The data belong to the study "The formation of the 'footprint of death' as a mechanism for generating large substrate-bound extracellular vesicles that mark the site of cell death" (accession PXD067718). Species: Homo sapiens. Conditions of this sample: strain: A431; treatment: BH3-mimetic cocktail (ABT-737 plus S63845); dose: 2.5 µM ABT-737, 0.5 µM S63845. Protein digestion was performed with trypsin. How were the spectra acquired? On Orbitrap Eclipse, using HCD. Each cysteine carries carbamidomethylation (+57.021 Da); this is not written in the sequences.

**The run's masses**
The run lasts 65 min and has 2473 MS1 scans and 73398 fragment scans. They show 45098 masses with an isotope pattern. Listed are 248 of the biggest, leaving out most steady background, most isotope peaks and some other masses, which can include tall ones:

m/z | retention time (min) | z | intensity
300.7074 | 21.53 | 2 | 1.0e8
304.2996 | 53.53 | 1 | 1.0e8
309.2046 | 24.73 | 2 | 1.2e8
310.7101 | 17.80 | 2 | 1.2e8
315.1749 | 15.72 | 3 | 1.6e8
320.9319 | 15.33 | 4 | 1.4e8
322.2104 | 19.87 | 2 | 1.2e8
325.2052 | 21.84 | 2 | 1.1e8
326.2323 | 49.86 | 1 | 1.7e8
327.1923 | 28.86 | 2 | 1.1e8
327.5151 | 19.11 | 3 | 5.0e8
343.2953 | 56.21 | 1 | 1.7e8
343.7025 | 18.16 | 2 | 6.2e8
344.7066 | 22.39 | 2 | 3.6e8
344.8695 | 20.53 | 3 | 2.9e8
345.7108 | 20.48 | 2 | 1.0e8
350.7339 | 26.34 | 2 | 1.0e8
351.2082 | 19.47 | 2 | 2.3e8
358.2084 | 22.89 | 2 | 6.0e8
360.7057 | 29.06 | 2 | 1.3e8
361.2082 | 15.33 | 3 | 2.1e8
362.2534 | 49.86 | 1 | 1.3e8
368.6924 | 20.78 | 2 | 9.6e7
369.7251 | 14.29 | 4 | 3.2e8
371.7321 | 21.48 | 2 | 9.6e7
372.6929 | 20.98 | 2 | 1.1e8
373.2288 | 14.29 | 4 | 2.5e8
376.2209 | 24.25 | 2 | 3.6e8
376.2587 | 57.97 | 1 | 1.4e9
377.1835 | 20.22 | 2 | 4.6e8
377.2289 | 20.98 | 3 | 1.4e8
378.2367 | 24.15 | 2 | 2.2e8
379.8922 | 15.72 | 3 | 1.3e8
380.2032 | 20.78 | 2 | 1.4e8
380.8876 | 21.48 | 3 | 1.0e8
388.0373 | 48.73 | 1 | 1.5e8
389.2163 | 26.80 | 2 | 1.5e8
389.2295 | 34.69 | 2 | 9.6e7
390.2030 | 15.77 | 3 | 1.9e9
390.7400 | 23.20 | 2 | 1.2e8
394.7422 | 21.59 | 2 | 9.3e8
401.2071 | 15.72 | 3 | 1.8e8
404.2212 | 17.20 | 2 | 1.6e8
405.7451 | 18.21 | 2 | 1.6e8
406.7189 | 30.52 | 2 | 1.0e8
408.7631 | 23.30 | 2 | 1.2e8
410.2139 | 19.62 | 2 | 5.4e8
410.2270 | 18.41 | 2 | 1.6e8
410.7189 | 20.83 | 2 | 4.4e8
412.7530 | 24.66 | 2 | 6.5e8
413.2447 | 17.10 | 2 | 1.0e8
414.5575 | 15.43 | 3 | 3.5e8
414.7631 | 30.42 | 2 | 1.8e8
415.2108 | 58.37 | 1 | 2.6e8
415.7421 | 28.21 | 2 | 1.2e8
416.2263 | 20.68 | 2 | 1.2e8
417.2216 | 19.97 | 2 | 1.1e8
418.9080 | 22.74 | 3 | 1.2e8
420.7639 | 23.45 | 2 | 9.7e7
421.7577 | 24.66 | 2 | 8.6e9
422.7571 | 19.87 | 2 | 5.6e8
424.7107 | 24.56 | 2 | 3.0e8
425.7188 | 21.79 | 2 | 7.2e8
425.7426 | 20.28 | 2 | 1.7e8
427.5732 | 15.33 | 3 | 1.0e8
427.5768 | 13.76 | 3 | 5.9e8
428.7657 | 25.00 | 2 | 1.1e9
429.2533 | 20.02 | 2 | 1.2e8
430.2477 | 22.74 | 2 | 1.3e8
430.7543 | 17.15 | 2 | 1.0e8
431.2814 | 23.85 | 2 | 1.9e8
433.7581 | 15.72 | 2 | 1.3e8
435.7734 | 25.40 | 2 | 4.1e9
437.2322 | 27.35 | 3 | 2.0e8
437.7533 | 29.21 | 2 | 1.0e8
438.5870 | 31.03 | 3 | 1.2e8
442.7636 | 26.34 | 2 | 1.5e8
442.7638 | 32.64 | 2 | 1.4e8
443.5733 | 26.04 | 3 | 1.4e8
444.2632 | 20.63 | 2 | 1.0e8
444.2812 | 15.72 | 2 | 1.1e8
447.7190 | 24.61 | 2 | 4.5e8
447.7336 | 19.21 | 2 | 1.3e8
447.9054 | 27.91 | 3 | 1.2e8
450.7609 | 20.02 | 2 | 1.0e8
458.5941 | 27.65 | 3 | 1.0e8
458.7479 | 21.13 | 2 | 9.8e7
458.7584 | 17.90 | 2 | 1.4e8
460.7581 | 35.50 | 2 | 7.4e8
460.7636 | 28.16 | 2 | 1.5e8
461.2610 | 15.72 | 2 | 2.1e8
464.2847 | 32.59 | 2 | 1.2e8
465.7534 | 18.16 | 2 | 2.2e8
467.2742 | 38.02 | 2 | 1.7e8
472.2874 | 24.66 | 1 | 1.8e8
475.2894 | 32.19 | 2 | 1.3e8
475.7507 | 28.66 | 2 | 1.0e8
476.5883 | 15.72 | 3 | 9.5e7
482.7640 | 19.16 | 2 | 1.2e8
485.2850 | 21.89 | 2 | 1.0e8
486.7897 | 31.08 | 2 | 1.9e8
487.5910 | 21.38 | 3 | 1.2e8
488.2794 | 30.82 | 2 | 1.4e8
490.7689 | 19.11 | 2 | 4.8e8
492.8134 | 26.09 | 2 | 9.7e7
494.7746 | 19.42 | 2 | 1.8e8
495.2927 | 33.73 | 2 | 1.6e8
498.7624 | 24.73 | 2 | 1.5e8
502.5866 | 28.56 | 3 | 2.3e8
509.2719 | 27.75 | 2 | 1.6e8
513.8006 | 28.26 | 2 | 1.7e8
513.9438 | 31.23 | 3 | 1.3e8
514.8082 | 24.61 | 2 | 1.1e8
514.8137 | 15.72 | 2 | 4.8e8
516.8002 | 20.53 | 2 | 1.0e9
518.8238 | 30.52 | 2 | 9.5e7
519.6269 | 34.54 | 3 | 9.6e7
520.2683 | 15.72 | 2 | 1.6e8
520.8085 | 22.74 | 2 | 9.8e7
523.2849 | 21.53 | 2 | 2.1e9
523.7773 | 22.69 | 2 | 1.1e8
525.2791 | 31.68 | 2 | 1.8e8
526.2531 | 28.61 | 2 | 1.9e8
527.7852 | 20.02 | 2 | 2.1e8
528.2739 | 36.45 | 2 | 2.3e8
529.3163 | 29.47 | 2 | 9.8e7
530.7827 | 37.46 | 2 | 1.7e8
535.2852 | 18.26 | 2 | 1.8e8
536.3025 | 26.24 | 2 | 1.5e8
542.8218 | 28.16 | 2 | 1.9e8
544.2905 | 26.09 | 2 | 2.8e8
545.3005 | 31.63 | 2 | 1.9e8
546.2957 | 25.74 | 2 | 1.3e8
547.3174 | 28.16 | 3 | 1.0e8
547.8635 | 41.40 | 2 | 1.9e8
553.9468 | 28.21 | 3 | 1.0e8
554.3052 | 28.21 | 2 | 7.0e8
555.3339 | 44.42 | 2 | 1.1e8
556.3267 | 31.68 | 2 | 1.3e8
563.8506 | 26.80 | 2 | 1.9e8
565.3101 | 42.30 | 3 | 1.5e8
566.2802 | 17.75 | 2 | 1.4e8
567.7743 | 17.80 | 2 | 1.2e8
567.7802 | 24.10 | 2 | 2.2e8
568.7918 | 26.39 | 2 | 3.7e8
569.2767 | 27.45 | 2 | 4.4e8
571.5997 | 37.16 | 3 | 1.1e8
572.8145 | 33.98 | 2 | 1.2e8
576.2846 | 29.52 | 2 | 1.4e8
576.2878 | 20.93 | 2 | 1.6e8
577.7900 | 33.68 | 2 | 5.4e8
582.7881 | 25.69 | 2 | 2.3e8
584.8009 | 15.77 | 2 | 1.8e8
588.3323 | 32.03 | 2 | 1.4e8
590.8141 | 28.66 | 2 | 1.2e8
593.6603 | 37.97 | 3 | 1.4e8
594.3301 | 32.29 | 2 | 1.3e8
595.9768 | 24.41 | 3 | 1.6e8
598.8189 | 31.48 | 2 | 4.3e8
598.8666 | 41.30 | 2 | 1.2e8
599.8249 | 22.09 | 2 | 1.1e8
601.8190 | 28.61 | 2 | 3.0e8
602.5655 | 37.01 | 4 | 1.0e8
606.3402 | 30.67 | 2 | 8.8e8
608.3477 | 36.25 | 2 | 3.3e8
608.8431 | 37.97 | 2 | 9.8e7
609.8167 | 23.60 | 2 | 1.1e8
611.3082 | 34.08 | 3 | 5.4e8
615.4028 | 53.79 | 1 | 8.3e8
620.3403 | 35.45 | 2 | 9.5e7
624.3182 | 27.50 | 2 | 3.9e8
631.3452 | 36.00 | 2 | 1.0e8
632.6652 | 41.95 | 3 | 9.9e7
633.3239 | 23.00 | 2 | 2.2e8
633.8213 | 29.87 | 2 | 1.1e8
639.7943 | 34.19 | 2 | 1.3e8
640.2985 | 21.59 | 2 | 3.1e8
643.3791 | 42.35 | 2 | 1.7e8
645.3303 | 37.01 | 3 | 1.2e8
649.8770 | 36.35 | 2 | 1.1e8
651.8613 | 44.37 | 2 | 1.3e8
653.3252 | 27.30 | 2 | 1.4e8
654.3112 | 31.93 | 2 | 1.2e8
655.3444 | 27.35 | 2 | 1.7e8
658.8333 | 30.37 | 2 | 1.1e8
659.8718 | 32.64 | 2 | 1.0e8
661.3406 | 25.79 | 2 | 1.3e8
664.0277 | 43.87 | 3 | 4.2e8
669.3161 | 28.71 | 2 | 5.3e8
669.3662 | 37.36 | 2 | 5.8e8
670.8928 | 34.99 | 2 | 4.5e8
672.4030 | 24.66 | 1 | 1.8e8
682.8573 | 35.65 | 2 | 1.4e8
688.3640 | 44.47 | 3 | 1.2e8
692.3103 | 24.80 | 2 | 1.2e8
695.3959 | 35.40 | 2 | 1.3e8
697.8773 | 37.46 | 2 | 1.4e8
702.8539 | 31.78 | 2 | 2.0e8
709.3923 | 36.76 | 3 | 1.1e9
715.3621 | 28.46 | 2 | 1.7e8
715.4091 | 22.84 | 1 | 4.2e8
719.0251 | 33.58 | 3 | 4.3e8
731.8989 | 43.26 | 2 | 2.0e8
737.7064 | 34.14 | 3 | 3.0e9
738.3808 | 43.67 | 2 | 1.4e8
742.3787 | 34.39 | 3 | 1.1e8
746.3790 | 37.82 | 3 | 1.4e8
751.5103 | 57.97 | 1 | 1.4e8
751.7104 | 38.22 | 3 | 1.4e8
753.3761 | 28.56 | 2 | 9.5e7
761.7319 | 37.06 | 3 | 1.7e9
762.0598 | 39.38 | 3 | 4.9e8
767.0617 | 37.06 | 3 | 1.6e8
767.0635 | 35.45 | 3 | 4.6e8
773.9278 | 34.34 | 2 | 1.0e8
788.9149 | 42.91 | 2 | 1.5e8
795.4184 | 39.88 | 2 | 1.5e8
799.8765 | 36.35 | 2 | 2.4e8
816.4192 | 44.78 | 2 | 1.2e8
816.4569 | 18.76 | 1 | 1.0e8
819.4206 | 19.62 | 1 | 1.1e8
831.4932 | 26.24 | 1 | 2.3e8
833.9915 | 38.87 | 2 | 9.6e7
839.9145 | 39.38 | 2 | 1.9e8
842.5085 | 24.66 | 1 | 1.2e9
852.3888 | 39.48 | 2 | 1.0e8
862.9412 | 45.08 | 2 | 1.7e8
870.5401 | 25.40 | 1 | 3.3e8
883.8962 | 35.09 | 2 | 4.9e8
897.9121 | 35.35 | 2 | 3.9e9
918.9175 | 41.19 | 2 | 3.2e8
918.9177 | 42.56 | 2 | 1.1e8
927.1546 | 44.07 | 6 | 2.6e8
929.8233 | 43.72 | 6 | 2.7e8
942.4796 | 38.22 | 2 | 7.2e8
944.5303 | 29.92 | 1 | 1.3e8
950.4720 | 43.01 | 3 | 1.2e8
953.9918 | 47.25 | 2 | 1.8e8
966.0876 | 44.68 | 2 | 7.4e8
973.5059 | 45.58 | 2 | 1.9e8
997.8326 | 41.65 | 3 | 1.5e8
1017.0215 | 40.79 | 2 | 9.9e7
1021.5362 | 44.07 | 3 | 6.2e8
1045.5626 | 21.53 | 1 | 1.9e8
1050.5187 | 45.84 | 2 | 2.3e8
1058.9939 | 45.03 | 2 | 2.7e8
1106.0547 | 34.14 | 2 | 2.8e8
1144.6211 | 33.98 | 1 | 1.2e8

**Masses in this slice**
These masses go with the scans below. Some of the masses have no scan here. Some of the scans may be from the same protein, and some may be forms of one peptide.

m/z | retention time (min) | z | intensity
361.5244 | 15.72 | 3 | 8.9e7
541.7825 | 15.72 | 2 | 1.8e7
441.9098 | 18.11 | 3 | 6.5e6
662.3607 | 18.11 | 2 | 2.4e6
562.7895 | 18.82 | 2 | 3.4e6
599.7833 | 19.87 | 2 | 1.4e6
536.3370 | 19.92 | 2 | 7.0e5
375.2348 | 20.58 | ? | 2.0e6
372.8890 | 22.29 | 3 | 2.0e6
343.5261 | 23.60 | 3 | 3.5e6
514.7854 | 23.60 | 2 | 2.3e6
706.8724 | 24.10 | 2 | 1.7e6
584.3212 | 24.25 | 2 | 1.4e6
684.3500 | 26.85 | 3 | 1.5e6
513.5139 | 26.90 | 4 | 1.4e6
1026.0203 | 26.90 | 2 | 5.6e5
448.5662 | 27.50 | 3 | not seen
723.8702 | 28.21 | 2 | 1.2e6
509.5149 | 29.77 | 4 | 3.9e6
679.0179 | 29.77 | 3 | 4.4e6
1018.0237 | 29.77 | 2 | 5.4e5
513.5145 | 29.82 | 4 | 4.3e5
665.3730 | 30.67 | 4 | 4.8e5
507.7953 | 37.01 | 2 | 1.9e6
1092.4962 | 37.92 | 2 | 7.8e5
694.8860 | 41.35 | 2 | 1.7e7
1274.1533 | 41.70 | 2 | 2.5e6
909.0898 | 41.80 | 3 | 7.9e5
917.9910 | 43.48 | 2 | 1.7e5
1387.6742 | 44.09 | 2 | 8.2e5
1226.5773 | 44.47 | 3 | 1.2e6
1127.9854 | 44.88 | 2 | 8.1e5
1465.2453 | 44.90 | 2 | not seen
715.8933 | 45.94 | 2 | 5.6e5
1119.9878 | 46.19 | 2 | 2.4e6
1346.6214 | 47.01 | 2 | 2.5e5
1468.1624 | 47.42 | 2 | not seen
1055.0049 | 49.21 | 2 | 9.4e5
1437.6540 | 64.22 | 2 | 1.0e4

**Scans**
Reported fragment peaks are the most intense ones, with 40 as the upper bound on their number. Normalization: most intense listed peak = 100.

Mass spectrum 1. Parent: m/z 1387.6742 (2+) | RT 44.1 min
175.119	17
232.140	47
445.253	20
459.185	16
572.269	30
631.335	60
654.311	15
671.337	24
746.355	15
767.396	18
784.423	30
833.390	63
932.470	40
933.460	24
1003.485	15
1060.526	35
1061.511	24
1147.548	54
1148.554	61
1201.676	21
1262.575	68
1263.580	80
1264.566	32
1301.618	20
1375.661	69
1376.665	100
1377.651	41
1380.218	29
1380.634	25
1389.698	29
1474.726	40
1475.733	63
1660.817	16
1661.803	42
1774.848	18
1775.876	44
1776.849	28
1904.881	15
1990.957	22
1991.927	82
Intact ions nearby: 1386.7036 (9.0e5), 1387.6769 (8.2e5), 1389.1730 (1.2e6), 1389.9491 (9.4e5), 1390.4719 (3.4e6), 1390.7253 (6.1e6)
Peaks accounted for: {"1376.67": "y13 M+1", "1263.58": "y12 M+1", "1375.66": "y13", "1262.58": "y12", "1475.73": "y14 M+1", "833.39": "y7", "1148.55": "y11 M+1", "631.34": "y5", "1147.55": "y11", "232.14": "y2", "932.47": "y8", "1474.73": "y14", "1060.53": "y10", "784.42": "b7", "671.34": "b6", "1990.96": "y18", "445.25": "y4", "1774.85": "y16", "767.40": "b7-NH3", "175.12": "y1", "1660.82": "y15", "459.19": "int TDQN", "746.36": "y6", "1003.49": "y9", "654.31": "b6-NH3"}
Interpretation: LVTDQNISENWVIDSGAVSDWNVGR - confident

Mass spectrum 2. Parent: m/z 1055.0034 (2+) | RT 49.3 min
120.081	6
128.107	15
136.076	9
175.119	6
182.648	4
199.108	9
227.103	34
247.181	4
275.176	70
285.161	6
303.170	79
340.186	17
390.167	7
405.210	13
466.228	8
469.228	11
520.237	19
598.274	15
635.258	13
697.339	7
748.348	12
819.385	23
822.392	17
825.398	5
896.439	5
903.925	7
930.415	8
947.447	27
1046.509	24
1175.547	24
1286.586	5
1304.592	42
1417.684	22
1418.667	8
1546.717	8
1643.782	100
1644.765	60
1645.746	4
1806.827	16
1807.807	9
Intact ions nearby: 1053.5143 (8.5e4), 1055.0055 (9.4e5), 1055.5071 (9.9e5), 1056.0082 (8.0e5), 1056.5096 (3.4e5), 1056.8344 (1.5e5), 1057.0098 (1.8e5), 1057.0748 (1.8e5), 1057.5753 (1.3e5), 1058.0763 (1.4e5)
Peaks accounted for: {"1643.78": "y14", "303.17": "b2", "275.18": "a2", "1304.59": "y11", "227.10": "int PE", "947.45": "y8", "1175.55": "y10", "1046.51": "y9", "819.39": "y7", "1417.68": "y12", "520.24": "y4", "822.39": "y14++", "340.19": "int PEI", "1806.83": "y15", "128.11": "a1", "598.27": "int PEIEE", "405.21": "y3", "635.26": "y5", "748.35": "y6", "469.23": "int PEIE", "136.08": "Imm-Y", "199.11": "int PE-CO", "930.42": "y8-NH3", "1546.72": "y13", "466.23": "b3", "903.93": "y15++", "390.17": "int YPE", "697.34": "int PEIEEV", "285.16": "b2-H2O", "175.12": "y1", "120.08": "Imm-F", "1286.59": "y11-H2O"}
Interpretation: (+42.01)-IFYPEIEEVQALDDTER - likely

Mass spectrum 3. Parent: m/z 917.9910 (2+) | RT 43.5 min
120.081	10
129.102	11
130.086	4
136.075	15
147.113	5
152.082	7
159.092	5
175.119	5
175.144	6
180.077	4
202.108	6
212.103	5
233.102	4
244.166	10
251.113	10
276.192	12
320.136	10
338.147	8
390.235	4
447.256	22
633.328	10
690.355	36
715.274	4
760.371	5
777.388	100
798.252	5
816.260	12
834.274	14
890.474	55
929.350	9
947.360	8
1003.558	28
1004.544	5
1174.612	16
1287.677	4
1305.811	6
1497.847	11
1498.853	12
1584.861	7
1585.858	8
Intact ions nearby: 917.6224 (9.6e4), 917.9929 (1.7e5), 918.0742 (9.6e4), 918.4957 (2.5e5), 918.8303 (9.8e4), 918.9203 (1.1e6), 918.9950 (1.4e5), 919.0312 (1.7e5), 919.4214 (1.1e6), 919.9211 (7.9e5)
Peaks accounted for: {"1174.61": "y10", "1498.85": "y13 M+1", "1497.85": "y13", "120.08": "Imm-F", "251.11": "b2", "320.14": "b3-H2O", "1585.86": "y14 M+1", "338.15": "b3", "152.08": "a1", "1584.86": "y14", "175.12": "y1", "233.10": "b2-H2O", "180.08": "b1"}
Interpretation: (+42.01)-HASPILPITEFSDIPR - unlikely

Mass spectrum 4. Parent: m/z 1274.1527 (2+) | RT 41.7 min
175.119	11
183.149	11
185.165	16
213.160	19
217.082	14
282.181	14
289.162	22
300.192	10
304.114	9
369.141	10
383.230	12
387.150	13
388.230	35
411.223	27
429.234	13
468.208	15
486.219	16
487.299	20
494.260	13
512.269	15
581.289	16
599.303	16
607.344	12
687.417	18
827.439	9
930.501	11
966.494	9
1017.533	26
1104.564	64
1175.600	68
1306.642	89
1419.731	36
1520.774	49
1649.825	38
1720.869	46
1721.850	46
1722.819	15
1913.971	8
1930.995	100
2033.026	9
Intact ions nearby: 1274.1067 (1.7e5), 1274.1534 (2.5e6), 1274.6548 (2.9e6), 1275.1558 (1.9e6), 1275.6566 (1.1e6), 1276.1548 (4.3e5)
Peaks accounted for: {"1931.00": "y18", "1306.64": "y12", "1175.60": "y11", "1104.56": "y10", "1520.77": "y14", "1720.87": "y16", "1649.83": "y15", "1419.73": "y13", "388.23": "y3", "411.22": "b4-H2O", "1017.53": "y9", "289.16": "y2", "487.30": "y4", "213.16": "b2", "687.42": "y6", "185.17": "a2", "599.30": "b6-H2O", "512.27": "int PIAET", "217.08": "int SE", "282.18": "b3-H2O", "429.23": "b4", "383.23": "int TPIA", "930.50": "y8", "175.12": "y1", "300.19": "b3", "304.11": "int SES", "1913.97": "y18-NH3"}
Interpretation: VISESTPIAETIMASSNESLVVNR - confident

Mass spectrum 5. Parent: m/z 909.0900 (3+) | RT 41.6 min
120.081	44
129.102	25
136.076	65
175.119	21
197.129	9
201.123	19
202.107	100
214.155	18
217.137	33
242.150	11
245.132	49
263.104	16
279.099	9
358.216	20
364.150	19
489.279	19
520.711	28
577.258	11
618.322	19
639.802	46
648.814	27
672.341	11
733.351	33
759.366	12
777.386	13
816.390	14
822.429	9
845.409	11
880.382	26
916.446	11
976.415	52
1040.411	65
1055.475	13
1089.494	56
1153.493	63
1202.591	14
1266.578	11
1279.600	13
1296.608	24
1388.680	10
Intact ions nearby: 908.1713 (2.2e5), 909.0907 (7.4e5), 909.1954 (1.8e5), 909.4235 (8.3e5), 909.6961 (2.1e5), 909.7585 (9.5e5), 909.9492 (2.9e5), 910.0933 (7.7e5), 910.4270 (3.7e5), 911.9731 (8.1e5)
Peaks accounted for: {"1040.41": "y8", "136.08": "Imm-Y", "1153.49": "y9", "1089.49": "y9-CH4SO", "976.42": "y8-CH4SO", "639.80": "b11-H2O++", "120.08": "Imm-F", "733.35": "y6", "520.71": "y8++", "648.81": "b11++", "880.38": "y7", "1296.61": "b11", "175.12": "y1", "489.28": "y4", "364.15": "int TFD", "618.32": "y5", "214.16": "a2", "263.10": "int DF", "1202.59": "y10-CH4SO", "816.39": "y7-CH4SO", "1279.60": "b11-NH3", "1266.58": "y10", "577.26": "y9++", "916.45": "b8-NH3", "242.15": "b2", "845.41": "b7-NH3", "279.10": "int DY"}
Interpretation: QITKEDFATFDYILCM(+15.99)DESNLR - probable

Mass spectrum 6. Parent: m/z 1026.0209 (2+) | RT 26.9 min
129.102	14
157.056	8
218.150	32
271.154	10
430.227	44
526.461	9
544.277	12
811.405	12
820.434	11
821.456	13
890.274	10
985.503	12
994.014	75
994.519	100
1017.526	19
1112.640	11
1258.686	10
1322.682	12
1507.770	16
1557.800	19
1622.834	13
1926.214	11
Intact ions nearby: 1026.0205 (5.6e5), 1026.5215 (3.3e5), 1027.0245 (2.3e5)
Peaks accounted for: {"994.52": "p-CH4SO++ M+1", "994.01": "p-CH4SO++", "430.23": "y4", "218.15": "y2", "1017.53": "p-NH3++", "1557.80": "b15-CH4SO", "1507.77": "b14", "129.10": "y1-H2O", "544.28": "y5", "811.41": "b15++", "1322.68": "b11", "820.43": "b7", "271.15": "b2", "1258.69": "b11-CH4SO"}
Interpretation: NRHEIAVM(+15.99)LLEGGANPDAK - probable

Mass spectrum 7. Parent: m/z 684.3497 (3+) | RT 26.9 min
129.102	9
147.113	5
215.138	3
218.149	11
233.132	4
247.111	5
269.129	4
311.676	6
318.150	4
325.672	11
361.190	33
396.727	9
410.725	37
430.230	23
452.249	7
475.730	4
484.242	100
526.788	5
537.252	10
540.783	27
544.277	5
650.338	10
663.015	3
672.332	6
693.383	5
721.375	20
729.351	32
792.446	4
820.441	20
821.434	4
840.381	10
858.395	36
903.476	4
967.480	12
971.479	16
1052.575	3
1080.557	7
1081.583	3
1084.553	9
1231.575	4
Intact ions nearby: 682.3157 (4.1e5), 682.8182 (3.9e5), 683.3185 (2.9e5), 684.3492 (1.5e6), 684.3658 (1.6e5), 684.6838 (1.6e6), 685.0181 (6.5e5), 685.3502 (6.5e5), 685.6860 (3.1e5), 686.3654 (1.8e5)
Same neutral mass as scan 6, at another charge and at about the same time. Shared peaks include that scan's b7, y2, y4 and y5.
Peaks accounted for: {"484.24": "b8++", "410.73": "b7++", "858.40": "y9", "361.19": "b6++", "729.35": "y8", "540.78": "b9++", "430.23": "y4", "820.44": "b7", "721.38": "b6", "971.48": "y10", "967.48": "b8", "218.15": "y2", "325.67": "b5++", "537.25": "b4", "650.34": "b5", "840.38": "y9-H2O", "129.10": "y1-H2O", "1084.55": "y11", "1080.56": "b9", "672.33": "y7", "147.11": "y1", "693.38": "a6", "247.11": "int VM(+15.99)", "544.28": "y5", "903.48": "b8-CH4SO", "269.13": "b4++", "792.45": "a7", "475.73": "b8-NH3++", "318.15": "int AVM(+15.99)", "663.02": "p-CH4SO+++"}
Interpretation: NRHEIAVM(+15.99)LLEGGANPDAK - confident

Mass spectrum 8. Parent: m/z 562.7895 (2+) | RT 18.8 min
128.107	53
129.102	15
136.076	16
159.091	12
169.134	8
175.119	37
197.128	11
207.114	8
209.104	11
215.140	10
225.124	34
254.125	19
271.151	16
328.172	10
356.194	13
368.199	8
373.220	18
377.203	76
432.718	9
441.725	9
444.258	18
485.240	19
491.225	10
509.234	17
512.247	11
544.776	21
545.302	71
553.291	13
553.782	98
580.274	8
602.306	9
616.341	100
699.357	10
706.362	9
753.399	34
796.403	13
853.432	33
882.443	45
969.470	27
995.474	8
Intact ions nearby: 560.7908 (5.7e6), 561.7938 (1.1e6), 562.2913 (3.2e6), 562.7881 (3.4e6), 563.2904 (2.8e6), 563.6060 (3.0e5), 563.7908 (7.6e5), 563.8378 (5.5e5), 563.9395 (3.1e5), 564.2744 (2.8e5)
Peaks accounted for: {"616.34": "y6", "553.78": "p-H2O++", "377.20": "y7++", "545.30": "y5", "128.11": "a1", "882.44": "y8", "175.12": "y1", "753.40": "y7", "225.12": "b2-H2O", "969.47": "y9", "485.24": "y9++", "373.22": "y3", "444.26": "y4", "509.23": "b4", "356.19": "y3-NH3", "209.10": "int HA", "491.23": "b4-H2O", "215.14": "a2", "441.73": "y8++", "432.72": "y8-H2O++", "580.27": "b5", "368.20": "y7-H2O++"}
Interpretation: (+42.01)-LSEHATAPTR - probable

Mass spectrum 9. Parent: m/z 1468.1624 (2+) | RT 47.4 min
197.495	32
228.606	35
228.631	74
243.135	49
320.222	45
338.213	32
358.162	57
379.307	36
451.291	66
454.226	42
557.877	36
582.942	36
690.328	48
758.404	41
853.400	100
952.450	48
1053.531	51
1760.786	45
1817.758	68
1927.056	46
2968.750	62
Peaks accounted for: {"853.40": "y6", "1817.76": "y15", "451.29": "b4", "358.16": "int IED", "1053.53": "y8", "243.14": "int IE", "952.45": "y7", "690.33": "y5", "1760.79": "y14", "338.21": "b3"}
Interpretation: (-17.03)-QLIIEDPYYGNDSDFETVYQQCVR - probable

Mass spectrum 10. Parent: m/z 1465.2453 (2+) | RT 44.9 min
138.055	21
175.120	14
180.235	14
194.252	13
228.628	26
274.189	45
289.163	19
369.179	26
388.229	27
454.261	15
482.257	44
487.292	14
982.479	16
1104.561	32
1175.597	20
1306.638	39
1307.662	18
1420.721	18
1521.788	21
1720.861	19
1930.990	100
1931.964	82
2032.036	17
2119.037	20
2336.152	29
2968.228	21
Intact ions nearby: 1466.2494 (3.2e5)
Relative to scan 4, this peptide measures about 382.19 Da heavier. Recurring here: that scan's y2, y3, y4, y10, y11, y12, y16 and y18. Moved by the same mass: that scan's y15 to 2032.04 (y19 here).
Peaks accounted for: {"1930.99": "y18", "482.26": "b5", "1306.64": "y12", "1104.56": "y10", "388.23": "y3", "2119.04": "y20", "1175.60": "y11", "1720.86": "y16", "289.16": "y2", "2032.04": "y19", "454.26": "a5", "487.29": "y4", "175.12": "y1"}
Interpretation: IDGPVISESTPIAETIMASSNESLVVNR - probable

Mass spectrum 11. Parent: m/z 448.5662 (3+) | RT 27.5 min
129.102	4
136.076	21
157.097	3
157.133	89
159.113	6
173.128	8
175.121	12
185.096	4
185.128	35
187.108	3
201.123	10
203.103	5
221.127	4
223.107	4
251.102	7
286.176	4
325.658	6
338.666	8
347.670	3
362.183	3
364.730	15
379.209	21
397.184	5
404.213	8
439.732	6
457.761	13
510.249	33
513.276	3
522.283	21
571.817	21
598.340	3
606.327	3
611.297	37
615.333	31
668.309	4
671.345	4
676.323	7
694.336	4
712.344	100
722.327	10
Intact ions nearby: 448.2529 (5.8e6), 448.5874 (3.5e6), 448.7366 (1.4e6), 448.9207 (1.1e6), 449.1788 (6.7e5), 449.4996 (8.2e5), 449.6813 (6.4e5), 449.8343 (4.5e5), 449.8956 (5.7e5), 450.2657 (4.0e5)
Peaks accounted for: {"615.33": "y10++", "571.82": "y9++", "175.12": "y1", "404.21": "b7++", "338.67": "b6-H2O++", "676.32": "b6-H2O", "694.34": "b6", "606.33": "y10-H2O++", "347.67": "b6++"}
Interpretation: NSNLQHINFTR - probable

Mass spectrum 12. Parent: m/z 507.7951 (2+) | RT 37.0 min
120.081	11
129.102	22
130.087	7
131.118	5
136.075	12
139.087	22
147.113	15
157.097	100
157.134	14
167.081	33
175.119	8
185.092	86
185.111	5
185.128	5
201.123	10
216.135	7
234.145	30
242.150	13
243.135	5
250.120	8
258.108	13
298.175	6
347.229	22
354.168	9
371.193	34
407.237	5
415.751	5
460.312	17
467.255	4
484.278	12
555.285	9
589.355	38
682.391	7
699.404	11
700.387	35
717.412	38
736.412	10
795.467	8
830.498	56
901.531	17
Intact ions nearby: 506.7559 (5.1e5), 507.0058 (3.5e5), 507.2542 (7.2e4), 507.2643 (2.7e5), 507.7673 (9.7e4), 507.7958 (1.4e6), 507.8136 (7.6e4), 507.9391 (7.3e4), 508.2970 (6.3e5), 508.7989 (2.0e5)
Peaks accounted for: {"157.10": "a2", "185.09": "b2", "830.50": "y7", "589.36": "y5", "717.41": "y6", "700.39": "y6-NH3", "371.19": "int LQE", "167.08": "b2-H2O", "234.15": "y2", "129.10": "y1-H2O", "347.23": "y3", "460.31": "y4", "901.53": "y8", "147.11": "y1", "157.13": "int AL-CO", "242.15": "int LQ", "258.11": "int QE", "484.28": "int LQEL", "699.40": "y6-H2O", "201.12": "int LS", "216.14": "y2-H2O", "130.09": "y1-NH3", "298.18": "b3", "243.14": "int EL", "185.13": "int AL", "415.75": "y7++", "407.24": "y7-NH3++"}
Interpretation: (+42.01)-AALQELLSK - probable

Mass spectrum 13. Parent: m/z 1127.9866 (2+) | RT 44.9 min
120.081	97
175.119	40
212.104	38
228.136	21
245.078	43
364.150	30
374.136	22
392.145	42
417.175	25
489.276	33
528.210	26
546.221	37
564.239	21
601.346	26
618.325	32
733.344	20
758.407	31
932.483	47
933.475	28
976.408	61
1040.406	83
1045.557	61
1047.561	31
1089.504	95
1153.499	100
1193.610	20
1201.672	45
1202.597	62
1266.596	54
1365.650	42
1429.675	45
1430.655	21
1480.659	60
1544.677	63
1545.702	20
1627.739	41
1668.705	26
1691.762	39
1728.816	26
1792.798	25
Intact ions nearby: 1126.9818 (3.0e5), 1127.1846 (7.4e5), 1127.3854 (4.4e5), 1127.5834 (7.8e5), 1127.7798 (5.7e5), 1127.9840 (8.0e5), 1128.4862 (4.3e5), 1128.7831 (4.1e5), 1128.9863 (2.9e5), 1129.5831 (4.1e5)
Relative to scan 5, this peptide measures about 470.29 Da lighter. Recurring here: that scan's y1, y4, y5, y6, y8, y9 and y10.
Peaks accounted for: {"1153.50": "y9", "120.08": "Imm-F", "1089.50": "y9-CH4SO", "1040.41": "y8", "1544.68": "y12", "1266.60": "y10", "245.08": "b2", "392.15": "b3", "1365.65": "y11-CH4SO", "1627.74": "y13-CH4SO", "175.12": "y1", "1691.76": "y13", "546.22": "b5-H2O", "489.28": "y4", "618.33": "y5", "364.15": "a3", "1792.80": "y14", "374.14": "b3-H2O", "228.14": "int NL", "564.24": "b5", "733.34": "y6"}
Interpretation: EDFATFDYILCM(+15.99)DESNLR - confident

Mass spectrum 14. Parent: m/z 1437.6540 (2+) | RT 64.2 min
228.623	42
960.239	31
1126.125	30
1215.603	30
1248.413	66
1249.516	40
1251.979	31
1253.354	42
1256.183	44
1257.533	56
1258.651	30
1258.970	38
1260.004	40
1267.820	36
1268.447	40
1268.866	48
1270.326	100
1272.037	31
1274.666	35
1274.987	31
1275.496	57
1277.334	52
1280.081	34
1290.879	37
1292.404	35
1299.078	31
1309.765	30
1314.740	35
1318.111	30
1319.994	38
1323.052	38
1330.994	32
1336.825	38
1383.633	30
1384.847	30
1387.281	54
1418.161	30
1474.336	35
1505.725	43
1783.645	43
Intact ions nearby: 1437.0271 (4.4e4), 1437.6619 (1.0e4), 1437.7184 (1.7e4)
Peaks accounted for: no ion series assigned
Interpretation: no peptide assigned

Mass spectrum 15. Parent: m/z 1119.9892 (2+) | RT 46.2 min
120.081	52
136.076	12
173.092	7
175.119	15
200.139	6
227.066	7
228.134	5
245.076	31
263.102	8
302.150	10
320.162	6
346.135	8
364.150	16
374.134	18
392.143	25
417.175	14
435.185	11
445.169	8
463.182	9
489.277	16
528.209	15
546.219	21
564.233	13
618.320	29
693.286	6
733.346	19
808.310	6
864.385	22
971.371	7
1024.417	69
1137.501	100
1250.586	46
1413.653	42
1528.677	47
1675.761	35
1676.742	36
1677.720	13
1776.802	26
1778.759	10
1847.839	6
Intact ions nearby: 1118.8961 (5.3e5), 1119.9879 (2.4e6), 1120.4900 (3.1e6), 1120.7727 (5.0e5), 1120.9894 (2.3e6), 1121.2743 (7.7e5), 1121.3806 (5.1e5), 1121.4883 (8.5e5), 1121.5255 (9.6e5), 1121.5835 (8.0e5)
Compared with scan 13, the neutral mass is about 15.99 Da lighter. The peaks in common include scan 13's b2, b3, b5, y1, y4, y5 and y6. Shifted by that mass: that scan's y8 to 1024.42, y9 to 1137.50, y10 to 1250.59, y12 to 1528.68, y14 to 1776.80.
Peaks accounted for: {"1137.50": "y9", "1024.42": "y8", "120.08": "Imm-F", "1528.68": "y12", "1250.59": "y10", "1413.65": "y11", "245.08": "b2", "618.32": "y5", "1776.80": "y14", "392.14": "b3", "864.39": "y7", "546.22": "b5-H2O", "733.35": "y6", "374.13": "b3-H2O", "364.15": "a3", "489.28": "y4", "175.12": "y1", "564.23": "b5", "136.08": "Imm-Y", "435.19": "a4", "302.15": "int FAT-H2O", "463.18": "b4", "445.17": "b4-H2O", "263.10": "int DF", "173.09": "int AT", "227.07": "b2-H2O", "971.37": "b8-H2O", "1847.84": "y15", "320.16": "int FAT", "808.31": "b7-H2O", "693.29": "b6-H2O", "200.14": "int NL-CO", "228.13": "int NL"}
Interpretation: EDFATFDYILCMDESNLR - confident

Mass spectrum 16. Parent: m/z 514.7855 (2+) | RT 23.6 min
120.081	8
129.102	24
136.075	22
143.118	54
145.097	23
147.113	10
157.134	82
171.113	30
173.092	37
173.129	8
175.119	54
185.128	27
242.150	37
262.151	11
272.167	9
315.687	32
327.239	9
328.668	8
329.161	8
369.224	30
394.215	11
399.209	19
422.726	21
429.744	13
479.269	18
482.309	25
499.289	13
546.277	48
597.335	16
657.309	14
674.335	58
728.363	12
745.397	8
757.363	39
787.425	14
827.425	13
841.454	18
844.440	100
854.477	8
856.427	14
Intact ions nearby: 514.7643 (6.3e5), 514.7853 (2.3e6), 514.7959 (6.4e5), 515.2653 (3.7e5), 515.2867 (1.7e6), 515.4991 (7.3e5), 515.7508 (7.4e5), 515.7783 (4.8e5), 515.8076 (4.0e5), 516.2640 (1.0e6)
Peaks accounted for: {"844.44": "y7", "157.13": "a2", "674.34": "y5", "175.12": "y1", "143.12": "int LG-CO", "546.28": "y4", "242.15": "b3", "171.11": "int LG", "185.13": "b2", "422.73": "y7++", "399.21": "y3", "479.27": "y8++", "787.43": "y6", "657.31": "y5-NH3", "827.43": "y7-NH3", "262.15": "y2", "394.22": "y6++", "329.16": "y5-NH3++", "120.08": "Imm-F", "328.67": "y5-H2O++"}
Interpretation: ALGLQFHSR - confident
Further peaks fit a co-eluting peptide: TAVCDIPPR, 2+, precursor 514.76. Ions: b2 173.09, y3 369.22, y4 482.31, y5 597.34, y6 757.36

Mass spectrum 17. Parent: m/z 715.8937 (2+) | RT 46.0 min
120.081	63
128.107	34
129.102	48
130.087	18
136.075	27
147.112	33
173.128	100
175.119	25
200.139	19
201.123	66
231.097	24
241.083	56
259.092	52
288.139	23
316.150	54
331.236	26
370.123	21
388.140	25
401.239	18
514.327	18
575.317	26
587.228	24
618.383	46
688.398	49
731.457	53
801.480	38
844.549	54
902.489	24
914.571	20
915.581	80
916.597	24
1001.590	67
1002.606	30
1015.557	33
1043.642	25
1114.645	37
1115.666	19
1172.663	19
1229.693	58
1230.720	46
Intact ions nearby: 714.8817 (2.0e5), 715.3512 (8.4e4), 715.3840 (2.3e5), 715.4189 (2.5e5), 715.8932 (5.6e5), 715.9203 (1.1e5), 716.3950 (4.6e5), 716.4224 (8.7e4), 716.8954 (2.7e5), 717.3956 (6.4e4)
Peaks accounted for: {"915.58": "y9", "201.12": "y2-NH3", "241.08": "b2-H2O", "844.55": "y8", "731.46": "y7", "259.09": "b2", "129.10": "y1-H2O", "618.38": "y6", "147.11": "y1", "331.24": "y3", "1043.64": "y10", "388.14": "b3", "587.23": "b5", "231.10": "a2", "370.12": "b3-H2O", "200.14": "y2-H2O", "130.09": "y1-NH3", "401.24": "int LLSS", "514.33": "y5-NH3"}
Interpretation: (+42.01)-TDEQALLSSILAK - likely

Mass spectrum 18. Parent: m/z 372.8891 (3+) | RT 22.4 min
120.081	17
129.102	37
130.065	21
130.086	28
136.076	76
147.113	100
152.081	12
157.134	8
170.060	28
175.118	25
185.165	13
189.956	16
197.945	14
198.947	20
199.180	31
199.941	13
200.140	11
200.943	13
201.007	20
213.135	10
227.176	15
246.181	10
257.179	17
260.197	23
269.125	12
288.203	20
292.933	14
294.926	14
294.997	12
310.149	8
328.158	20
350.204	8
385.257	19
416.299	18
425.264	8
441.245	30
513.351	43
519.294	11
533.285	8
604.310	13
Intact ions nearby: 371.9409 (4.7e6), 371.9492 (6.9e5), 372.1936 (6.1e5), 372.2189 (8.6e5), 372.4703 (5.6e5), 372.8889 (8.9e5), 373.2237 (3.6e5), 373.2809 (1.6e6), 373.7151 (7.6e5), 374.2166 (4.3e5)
Peaks accounted for: {"147.11": "y1", "136.08": "Imm-Y", "513.35": "y4", "129.10": "y1-H2O", "441.25": "b3", "130.09": "y1-NH3", "328.16": "b2", "416.30": "y3", "257.18": "y4++", "604.31": "b4", "200.14": "y3-NH3++", "310.15": "b2-H2O"}
Interpretation: (+42.01)-ERLYPLRK - likely

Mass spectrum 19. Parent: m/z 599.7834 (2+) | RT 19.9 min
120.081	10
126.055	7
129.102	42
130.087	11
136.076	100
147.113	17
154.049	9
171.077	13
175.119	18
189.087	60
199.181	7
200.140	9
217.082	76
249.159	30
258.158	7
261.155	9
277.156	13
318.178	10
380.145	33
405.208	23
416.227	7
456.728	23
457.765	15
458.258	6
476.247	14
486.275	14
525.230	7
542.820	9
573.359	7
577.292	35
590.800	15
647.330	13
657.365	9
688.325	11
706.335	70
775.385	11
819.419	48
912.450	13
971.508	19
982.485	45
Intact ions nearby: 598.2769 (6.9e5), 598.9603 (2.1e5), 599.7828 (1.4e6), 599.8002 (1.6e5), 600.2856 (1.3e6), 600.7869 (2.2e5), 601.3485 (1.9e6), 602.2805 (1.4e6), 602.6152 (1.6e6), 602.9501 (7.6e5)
Peaks accounted for: {"136.08": "Imm-Y", "217.08": "b2", "706.34": "y7", "189.09": "a2", "819.42": "y8", "982.49": "y9", "129.10": "y1-H2O", "577.29": "y6", "380.15": "b3", "249.16": "int YI-CO", "405.21": "y4", "147.11": "y1", "476.25": "y5", "277.16": "int YI", "688.33": "y7-H2O", "130.09": "y1-NH3", "318.18": "y3", "261.16": "y2"}
Interpretation: SEYIETASGNK - confident

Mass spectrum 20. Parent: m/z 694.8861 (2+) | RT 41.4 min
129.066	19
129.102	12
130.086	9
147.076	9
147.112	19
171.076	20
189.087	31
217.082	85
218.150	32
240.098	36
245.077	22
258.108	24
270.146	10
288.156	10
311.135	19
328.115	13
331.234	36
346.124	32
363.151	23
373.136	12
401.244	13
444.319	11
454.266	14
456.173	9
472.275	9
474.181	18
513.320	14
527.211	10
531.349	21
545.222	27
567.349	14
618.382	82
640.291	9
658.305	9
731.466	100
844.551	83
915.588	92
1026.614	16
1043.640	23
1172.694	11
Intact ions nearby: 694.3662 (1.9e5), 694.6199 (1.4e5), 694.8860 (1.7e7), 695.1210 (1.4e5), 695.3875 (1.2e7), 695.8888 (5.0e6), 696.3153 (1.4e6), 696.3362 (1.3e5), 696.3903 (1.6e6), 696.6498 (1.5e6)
Peaks accounted for: {"731.47": "y7", "915.59": "y9", "217.08": "b2", "844.55": "y8", "618.38": "y6", "331.23": "y3", "240.10": "int EQ-H2O", "346.12": "b3", "218.15": "y2", "189.09": "a2", "545.22": "b5", "258.11": "int EQ", "1043.64": "y10", "245.08": "int DE", "531.35": "y5", "147.11": "y1", "474.18": "b4", "1026.61": "y10-NH3", "513.32": "y10-H2O++", "328.12": "b3-H2O", "373.14": "int DEQ", "129.10": "y1-H2O", "444.32": "y4", "1172.69": "y11", "527.21": "b5-H2O", "288.16": "int LSS", "270.15": "int LSS-H2O", "456.17": "b4-H2O", "658.31": "b6", "640.29": "b6-H2O", "130.09": "y1-NH3"}
Interpretation: TDEQALLSSILAK - confident

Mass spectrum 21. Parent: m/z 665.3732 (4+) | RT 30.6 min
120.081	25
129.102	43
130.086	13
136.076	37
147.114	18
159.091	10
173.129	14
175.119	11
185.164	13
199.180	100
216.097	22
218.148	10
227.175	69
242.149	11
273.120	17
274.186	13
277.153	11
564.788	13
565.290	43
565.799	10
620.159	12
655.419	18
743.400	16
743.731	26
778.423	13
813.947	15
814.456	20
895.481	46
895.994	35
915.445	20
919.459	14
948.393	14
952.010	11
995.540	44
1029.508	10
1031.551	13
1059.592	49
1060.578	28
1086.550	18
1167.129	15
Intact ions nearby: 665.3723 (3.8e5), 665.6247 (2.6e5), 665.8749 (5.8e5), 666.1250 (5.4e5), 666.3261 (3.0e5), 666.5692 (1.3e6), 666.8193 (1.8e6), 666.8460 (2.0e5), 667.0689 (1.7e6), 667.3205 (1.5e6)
Peaks accounted for: {"199.18": "a2", "227.18": "b2", "1059.59": "y19++", "895.48": "y15++", "995.54": "y17++", "129.10": "y1-H2O", "136.08": "Imm-Y", "216.10": "int SQ", "814.46": "b22+++", "147.11": "y1", "655.42": "y6", "273.12": "int SQG", "813.95": "y14++", "1167.13": "y21++", "130.09": "y1-NH3", "778.42": "y21+++", "952.01": "b17++", "242.15": "int LQ", "218.15": "y2"}
Interpretation: LLVSQGASIYIENKEEKTPLQVAK - probable

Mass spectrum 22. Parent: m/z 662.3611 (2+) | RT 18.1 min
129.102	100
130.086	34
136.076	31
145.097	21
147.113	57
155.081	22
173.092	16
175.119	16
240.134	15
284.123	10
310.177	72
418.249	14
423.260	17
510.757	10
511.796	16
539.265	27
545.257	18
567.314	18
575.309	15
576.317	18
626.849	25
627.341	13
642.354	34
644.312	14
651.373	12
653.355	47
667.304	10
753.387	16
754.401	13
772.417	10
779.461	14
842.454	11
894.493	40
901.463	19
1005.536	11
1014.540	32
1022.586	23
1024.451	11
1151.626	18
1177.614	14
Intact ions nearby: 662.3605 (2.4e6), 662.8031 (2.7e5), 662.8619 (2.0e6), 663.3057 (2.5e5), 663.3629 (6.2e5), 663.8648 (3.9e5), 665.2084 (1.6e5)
Peaks accounted for: {"129.10": "y1-H2O", "310.18": "y2", "147.11": "y1", "653.36": "p-H2O++", "894.49": "y7", "130.09": "y1-NH3", "1014.54": "b9", "136.08": "Imm-Y", "626.85": "y10++", "1022.59": "y8", "155.08": "b2-H2O", "145.10": "a2", "901.46": "b8", "567.31": "y9-H2O++", "576.32": "y9++", "1151.63": "y9", "545.26": "b5", "423.26": "y3", "173.09": "b2", "511.80": "y8++", "1177.61": "b10", "779.46": "y6", "754.40": "b7-H2O", "651.37": "y5", "284.12": "b3-H2O", "772.42": "b7"}
Interpretation: ATEKDKVEIYK - confident

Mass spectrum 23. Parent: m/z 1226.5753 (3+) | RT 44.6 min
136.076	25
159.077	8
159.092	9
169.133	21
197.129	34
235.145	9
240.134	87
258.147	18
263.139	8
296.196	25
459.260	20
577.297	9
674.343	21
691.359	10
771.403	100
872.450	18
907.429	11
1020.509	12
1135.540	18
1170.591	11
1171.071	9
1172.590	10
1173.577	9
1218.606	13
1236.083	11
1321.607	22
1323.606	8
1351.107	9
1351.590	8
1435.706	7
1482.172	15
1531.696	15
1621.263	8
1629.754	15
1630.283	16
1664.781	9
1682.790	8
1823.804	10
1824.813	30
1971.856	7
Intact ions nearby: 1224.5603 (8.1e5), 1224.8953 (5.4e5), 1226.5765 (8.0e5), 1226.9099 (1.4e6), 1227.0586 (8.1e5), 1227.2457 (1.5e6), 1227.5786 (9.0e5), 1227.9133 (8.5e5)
Peaks accounted for: {"771.40": "y7", "240.13": "b3-H2O", "197.13": "int PV", "136.08": "Imm-Y", "296.20": "int PVV", "674.34": "y6", "169.13": "int PV-CO", "459.26": "int VYPV", "258.15": "b3", "872.45": "y8", "1172.59": "y10", "577.30": "y5", "235.15": "int VY-CO", "1664.78": "y14-H2O", "1682.79": "y14", "159.08": "b2", "263.14": "int VY"}
Interpretation: GTVYPVVYVDDSAILDCQFSEFYHTPPPGFEK - probable

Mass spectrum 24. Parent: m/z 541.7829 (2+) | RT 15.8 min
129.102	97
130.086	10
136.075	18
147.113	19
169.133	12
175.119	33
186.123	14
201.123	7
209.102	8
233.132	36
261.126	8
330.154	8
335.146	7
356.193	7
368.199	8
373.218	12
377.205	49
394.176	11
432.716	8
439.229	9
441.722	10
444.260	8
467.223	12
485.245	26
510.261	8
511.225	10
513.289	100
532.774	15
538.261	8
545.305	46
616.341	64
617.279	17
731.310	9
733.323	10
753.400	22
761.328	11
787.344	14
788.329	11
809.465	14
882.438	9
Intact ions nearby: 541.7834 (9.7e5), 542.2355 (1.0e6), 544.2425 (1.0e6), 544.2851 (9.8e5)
Compared with scan 8, the neutral mass is about 42.01 Da lighter. The peaks in common include that scan's y4, y5, y6, y7, y7++, y8, y8++ and y9++. Shifted by that mass: that scan's b4 to 467.22, b5 to 538.26.
Peaks accounted for: {"616.34": "y6", "377.21": "y7++", "545.31": "y5", "175.12": "y1", "485.25": "y9++", "753.40": "y7", "532.77": "p-H2O++", "373.22": "y3", "467.22": "b4", "441.72": "y8++", "439.23": "a4", "882.44": "y8", "368.20": "y7-H2O++", "432.72": "y8-H2O++", "209.10": "int HA", "538.26": "b5", "444.26": "y4", "201.12": "b2", "356.19": "y3-NH3"}
Interpretation: LSEHATAPTR - confident

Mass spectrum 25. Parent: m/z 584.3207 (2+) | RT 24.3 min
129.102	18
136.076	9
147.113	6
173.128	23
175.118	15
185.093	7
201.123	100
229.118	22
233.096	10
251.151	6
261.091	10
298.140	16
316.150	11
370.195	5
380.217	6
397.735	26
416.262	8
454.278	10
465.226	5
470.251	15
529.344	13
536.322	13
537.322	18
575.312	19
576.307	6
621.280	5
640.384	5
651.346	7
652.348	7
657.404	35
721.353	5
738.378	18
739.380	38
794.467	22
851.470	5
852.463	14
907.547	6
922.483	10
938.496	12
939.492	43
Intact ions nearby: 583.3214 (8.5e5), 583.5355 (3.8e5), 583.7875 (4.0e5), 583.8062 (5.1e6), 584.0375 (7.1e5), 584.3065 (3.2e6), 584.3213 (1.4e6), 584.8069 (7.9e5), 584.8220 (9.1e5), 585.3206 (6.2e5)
Peaks accounted for: {"657.40": "y5", "397.74": "y6++", "794.47": "y6", "575.31": "p-H2O++", "175.12": "y1", "529.34": "y4", "454.28": "y7++", "233.10": "a2", "261.09": "b2", "416.26": "y3", "907.55": "y7", "621.28": "b5-H2O", "640.38": "y5-NH3"}
Interpretation: EMLHQIIQR - confident

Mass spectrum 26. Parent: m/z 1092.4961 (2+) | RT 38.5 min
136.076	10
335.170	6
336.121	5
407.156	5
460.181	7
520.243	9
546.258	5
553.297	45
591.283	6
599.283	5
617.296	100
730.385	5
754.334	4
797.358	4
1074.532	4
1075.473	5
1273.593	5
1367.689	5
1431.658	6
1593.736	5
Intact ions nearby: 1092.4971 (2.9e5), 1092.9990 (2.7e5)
Peaks accounted for: {"617.30": "y5", "553.30": "y5-CH4SO", "136.08": "Imm-Y", "520.24": "y4", "460.18": "b5-H2O", "591.28": "b6", "407.16": "int AGYD", "1075.47": "b10", "546.26": "y9-H2O++", "1593.74": "y13", "336.12": "int GYD", "599.28": "y5-H2O", "730.39": "y6", "797.36": "y13++", "754.33": "b7"}
Interpretation: AAGYDLYSAYDYTIPPM(+15.99)EK - probable

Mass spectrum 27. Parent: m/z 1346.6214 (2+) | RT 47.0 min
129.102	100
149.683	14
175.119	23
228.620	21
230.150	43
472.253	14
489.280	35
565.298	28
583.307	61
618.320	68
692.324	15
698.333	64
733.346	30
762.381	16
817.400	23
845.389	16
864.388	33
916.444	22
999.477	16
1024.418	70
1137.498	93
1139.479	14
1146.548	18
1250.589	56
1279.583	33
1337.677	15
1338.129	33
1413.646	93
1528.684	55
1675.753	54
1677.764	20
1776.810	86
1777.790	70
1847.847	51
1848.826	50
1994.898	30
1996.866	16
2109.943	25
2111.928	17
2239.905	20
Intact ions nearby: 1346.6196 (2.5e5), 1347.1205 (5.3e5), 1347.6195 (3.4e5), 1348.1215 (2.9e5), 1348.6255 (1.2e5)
Compared with scan 5, this peptide measures about 33.02 Da lighter. Shared peaks include scan 5's y1, y4, y5 and y6.
Peaks accounted for: {"1137.50": "y9", "1413.65": "y11", "1776.81": "y14", "1024.42": "y8", "618.32": "y5", "698.33": "b6", "583.31": "b5", "1250.59": "y10", "1528.68": "y12", "1675.75": "y13", "1847.85": "y15", "230.15": "int TK", "489.28": "y4", "1279.58": "b11", "864.39": "y7", "1338.13": "p-NH3++", "733.35": "y6", "1994.90": "y16", "565.30": "b5-H2O", "2109.94": "y17", "175.12": "y1", "916.44": "b8", "1146.55": "b10-H2O", "999.48": "b9-H2O", "845.39": "b7", "472.25": "y4-NH3"}
Interpretation: (-17.03)-QITKEDFATFDYILCMDESNLR - confident

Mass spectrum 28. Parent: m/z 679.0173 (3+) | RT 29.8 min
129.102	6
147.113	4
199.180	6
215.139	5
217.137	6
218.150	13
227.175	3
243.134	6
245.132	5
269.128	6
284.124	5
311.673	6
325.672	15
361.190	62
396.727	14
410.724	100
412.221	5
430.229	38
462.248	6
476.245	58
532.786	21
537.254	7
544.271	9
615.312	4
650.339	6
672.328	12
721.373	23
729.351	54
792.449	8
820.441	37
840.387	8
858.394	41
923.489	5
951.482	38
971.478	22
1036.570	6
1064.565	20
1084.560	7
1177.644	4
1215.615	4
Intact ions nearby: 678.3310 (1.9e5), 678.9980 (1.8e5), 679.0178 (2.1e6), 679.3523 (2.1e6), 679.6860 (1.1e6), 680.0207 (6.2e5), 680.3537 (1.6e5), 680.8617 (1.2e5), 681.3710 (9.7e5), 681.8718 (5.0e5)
Relative to scan 6, this peptide measures about 16.00 Da lighter. Recurring here: scan 6's b7, y2, y4 and y5.
Peaks accounted for: {"410.72": "b7++", "361.19": "b6++", "476.25": "b8++", "729.35": "y8", "858.39": "y9", "951.48": "b8", "430.23": "y4", "820.44": "b7", "721.37": "b6", "971.48": "y10", "532.79": "b9++", "1064.57": "b9", "325.67": "b5++", "218.15": "y2", "672.33": "y7", "544.27": "y5", "792.45": "a7", "840.39": "y9-H2O", "1084.56": "y11", "537.25": "b4", "199.18": "int LL-CO", "1036.57": "a9", "243.13": "int EI", "129.10": "y1-H2O", "650.34": "b5", "217.14": "int ML-CO", "269.13": "b4++", "923.49": "a8", "245.13": "int ML", "215.14": "int EI-CO", "412.22": "y4-H2O", "284.12": "int PDA", "147.11": "y1", "615.31": "y6", "1177.64": "b10", "227.18": "int LL"}
Interpretation: NRHEIAVMLLEGGANPDAK - confident

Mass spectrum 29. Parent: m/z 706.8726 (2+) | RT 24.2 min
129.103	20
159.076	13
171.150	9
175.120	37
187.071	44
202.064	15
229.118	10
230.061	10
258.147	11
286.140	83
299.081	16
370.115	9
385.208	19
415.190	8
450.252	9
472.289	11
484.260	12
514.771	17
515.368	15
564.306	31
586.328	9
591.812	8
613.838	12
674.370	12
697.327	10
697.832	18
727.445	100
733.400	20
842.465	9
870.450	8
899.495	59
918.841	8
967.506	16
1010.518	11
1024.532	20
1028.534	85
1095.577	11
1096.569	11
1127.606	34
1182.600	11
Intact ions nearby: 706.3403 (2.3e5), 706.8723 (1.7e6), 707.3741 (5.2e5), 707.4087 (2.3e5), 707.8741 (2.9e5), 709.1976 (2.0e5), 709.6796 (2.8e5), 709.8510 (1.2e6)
Peaks accounted for: {"727.45": "y6", "1028.53": "y9", "286.14": "b3", "899.50": "y8", "187.07": "b2", "175.12": "y1", "1127.61": "y10", "564.31": "y10++", "385.21": "b4", "514.77": "y9++", "515.37": "y4", "159.08": "a2", "613.84": "y11++", "258.15": "a3", "1010.52": "y9-H2O", "229.12": "int EV", "450.25": "y8++", "842.47": "y7"}
Interpretation: GEVVEGDPDKVLR - confident

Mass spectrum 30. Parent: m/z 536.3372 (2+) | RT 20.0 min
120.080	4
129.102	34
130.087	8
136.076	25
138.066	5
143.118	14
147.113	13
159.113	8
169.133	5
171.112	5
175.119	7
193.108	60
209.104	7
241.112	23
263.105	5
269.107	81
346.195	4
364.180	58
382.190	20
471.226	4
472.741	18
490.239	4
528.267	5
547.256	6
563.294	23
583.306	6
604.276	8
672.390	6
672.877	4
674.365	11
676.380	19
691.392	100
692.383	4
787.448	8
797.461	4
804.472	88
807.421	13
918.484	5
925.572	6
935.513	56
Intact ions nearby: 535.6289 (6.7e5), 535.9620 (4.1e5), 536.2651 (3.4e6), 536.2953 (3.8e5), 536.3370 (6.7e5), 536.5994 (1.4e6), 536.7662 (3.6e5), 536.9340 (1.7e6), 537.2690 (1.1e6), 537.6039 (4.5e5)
Peaks accounted for: {"129.10": "y1-H2O", "147.11": "y1", "130.09": "y1-NH3", "159.11": "a2", "925.57": "b8", "797.46": "b7", "120.08": "Imm-F"}
Interpretation: SVIRPPFKK - probable

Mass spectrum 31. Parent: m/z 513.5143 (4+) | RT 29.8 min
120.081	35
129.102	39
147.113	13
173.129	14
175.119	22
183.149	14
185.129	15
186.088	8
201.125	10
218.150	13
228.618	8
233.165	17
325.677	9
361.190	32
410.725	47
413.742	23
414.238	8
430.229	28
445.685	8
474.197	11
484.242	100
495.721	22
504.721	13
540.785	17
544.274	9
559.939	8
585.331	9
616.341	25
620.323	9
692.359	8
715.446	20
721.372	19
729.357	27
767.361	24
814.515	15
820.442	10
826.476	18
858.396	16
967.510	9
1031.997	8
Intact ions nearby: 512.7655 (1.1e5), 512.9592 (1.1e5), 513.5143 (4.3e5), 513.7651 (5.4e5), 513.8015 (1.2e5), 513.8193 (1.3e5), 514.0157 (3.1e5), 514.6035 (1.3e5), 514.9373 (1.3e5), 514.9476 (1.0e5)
Same neutral mass as scan 7, in a different charge state, but 3 min later. Recurring here: scan 7's b8++, b9++, y1, y2, y4, y5, y8 and y9.
Peaks accounted for: {"484.24": "b8++", "410.73": "b7++", "129.10": "y1-H2O", "361.19": "b6++", "430.23": "y4", "729.36": "y8", "721.37": "b6", "540.79": "b9++", "858.40": "y9", "185.13": "int IA", "147.11": "y1", "218.15": "y2", "201.13": "y2-NH3", "820.44": "b7", "544.27": "y5", "186.09": "int AN"}
Interpretation: NRHEIAVM(+15.99)LLEGGANPDAK - confident

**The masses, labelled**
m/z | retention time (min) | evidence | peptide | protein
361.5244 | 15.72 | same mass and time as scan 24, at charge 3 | LSEHATAPTR | DUT
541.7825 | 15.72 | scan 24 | LSEHATAPTR | DUT
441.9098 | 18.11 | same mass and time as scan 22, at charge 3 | ATEKDKVEIYK | EXOSC1
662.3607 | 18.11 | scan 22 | ATEKDKVEIYK | EXOSC1
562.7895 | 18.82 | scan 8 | (+42.01)-LSEHATAPTR | DUT
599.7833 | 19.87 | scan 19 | SEYIETASGNK | DCTN5
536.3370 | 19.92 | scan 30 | SVIRPPFKK | DCTN5
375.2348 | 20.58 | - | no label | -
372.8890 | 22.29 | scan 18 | (+42.01)-ERLYPLRK (uncertain) | RPL35, if the peptide is right
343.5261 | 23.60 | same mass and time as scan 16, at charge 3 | ALGLQFHSR | TIMM44
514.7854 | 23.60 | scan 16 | ALGLQFHSR | TIMM44
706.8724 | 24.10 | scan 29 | GEVVEGDPDKVLR | TIMM44
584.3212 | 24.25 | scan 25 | EMLHQIIQR | TNFAIP8
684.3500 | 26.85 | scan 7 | NRHEIAVM(+15.99)LLEGGANPDAK | PSMD10
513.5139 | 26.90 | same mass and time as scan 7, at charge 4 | NRHEIAVM(+15.99)LLEGGANPDAK | PSMD10
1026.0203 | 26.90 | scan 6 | NRHEIAVM(+15.99)LLEGGANPDAK | PSMD10
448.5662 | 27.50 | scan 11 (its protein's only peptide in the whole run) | NSNLQHINFTR | NTRK2 (rests on one peptide)
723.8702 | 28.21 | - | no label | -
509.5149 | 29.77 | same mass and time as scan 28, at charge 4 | NRHEIAVMLLEGGANPDAK | PSMD10
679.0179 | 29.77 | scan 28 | NRHEIAVMLLEGGANPDAK | PSMD10
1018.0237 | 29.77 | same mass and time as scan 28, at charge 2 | NRHEIAVMLLEGGANPDAK | PSMD10
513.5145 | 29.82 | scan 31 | NRHEIAVM(+15.99)LLEGGANPDAK | PSMD10
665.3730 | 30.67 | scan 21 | LLVSQGASIYIENKEEKTPLQVAK | PSMD10
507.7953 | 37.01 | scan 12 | (+42.01)-AALQELLSK | RPS25
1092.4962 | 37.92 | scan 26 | AAGYDLYSAYDYTIPPM(+15.99)EK | DUT
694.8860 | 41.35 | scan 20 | TDEQALLSSILAK | LAMTOR1
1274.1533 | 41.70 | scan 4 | VISESTPIAETIMASSNESLVVNR | TMPO
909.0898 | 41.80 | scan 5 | QITKEDFATFDYILCM(+15.99)DESNLR | ACP1
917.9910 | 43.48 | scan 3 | (+42.01)-HASPILPITEFSDIPR (only a guess) | TMPO, if the peptide is right
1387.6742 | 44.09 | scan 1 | LVTDQNISENWVIDSGAVSDWNVGR | a variant or close relative of ACP1
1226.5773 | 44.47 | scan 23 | GTVYPVVYVDDSAILDCQFSEFYHTPPPGFEK | SPRYD7
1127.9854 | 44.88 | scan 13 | EDFATFDYILCM(+15.99)DESNLR | ACP1
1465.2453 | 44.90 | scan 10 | IDGPVISESTPIAETIMASSNESLVVNR | TMPO
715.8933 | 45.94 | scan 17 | (+42.01)-TDEQALLSSILAK (uncertain) | LAMTOR1, if the peptide is right
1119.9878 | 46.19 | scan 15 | EDFATFDYILCMDESNLR | ACP1
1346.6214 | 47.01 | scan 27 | (-17.03)-QITKEDFATFDYILCMDESNLR | ACP1
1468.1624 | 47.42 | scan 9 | (-17.03)-QLIIEDPYYGNDSDFETVYQQCVR | ACP1
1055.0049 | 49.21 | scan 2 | (+42.01)-IFYPEIEEVQALDDTER (uncertain) | DUT, if the peptide is right
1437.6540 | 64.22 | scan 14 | no label | -

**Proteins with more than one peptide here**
- Scans 1, 5, 9, 13, 15 and 27: 4 peptides of Low molecular weight phosphotyrosine protein phosphatase (ACP1, P24666) or of its close relatives.
- Scans 4 and 10: 2 peptides of Lamina-associated polypeptide 2, isoforms beta/gamma (TMPO, P42167). These scans cover residues 270-297 of its 454 residues. Scan 3 may belong here too.
- Scans 6, 7, 21, 28 and 31: 2 peptides of 26S proteasome non-ATPase regulatory subunit 10 (PSMD10, O75832). These scans cover residues 117-135 and 190-213 of its 226 residues.
- Scans 8, 24 and 26: 2 peptides of Deoxyuridine 5'-triphosphate nucleotidohydrolase, mitochondrial (DUT, P33316). These scans cover residues 119-128 and 133-151 of its 252 residues. Scan 2 may belong here too.
- Scans 16 and 29: 2 peptides of Mitochondrial import inner membrane translocase subunit TIM44 (TIMM44, O43615). These scans cover residues 360-368 and 406-418 of its 452 residues.
- Scans 19 and 30: 2 peptides of Dynactin subunit 5 (DCTN5, Q9BTE1). These scans cover residues 11-21 and 67-75 of its 182 residues.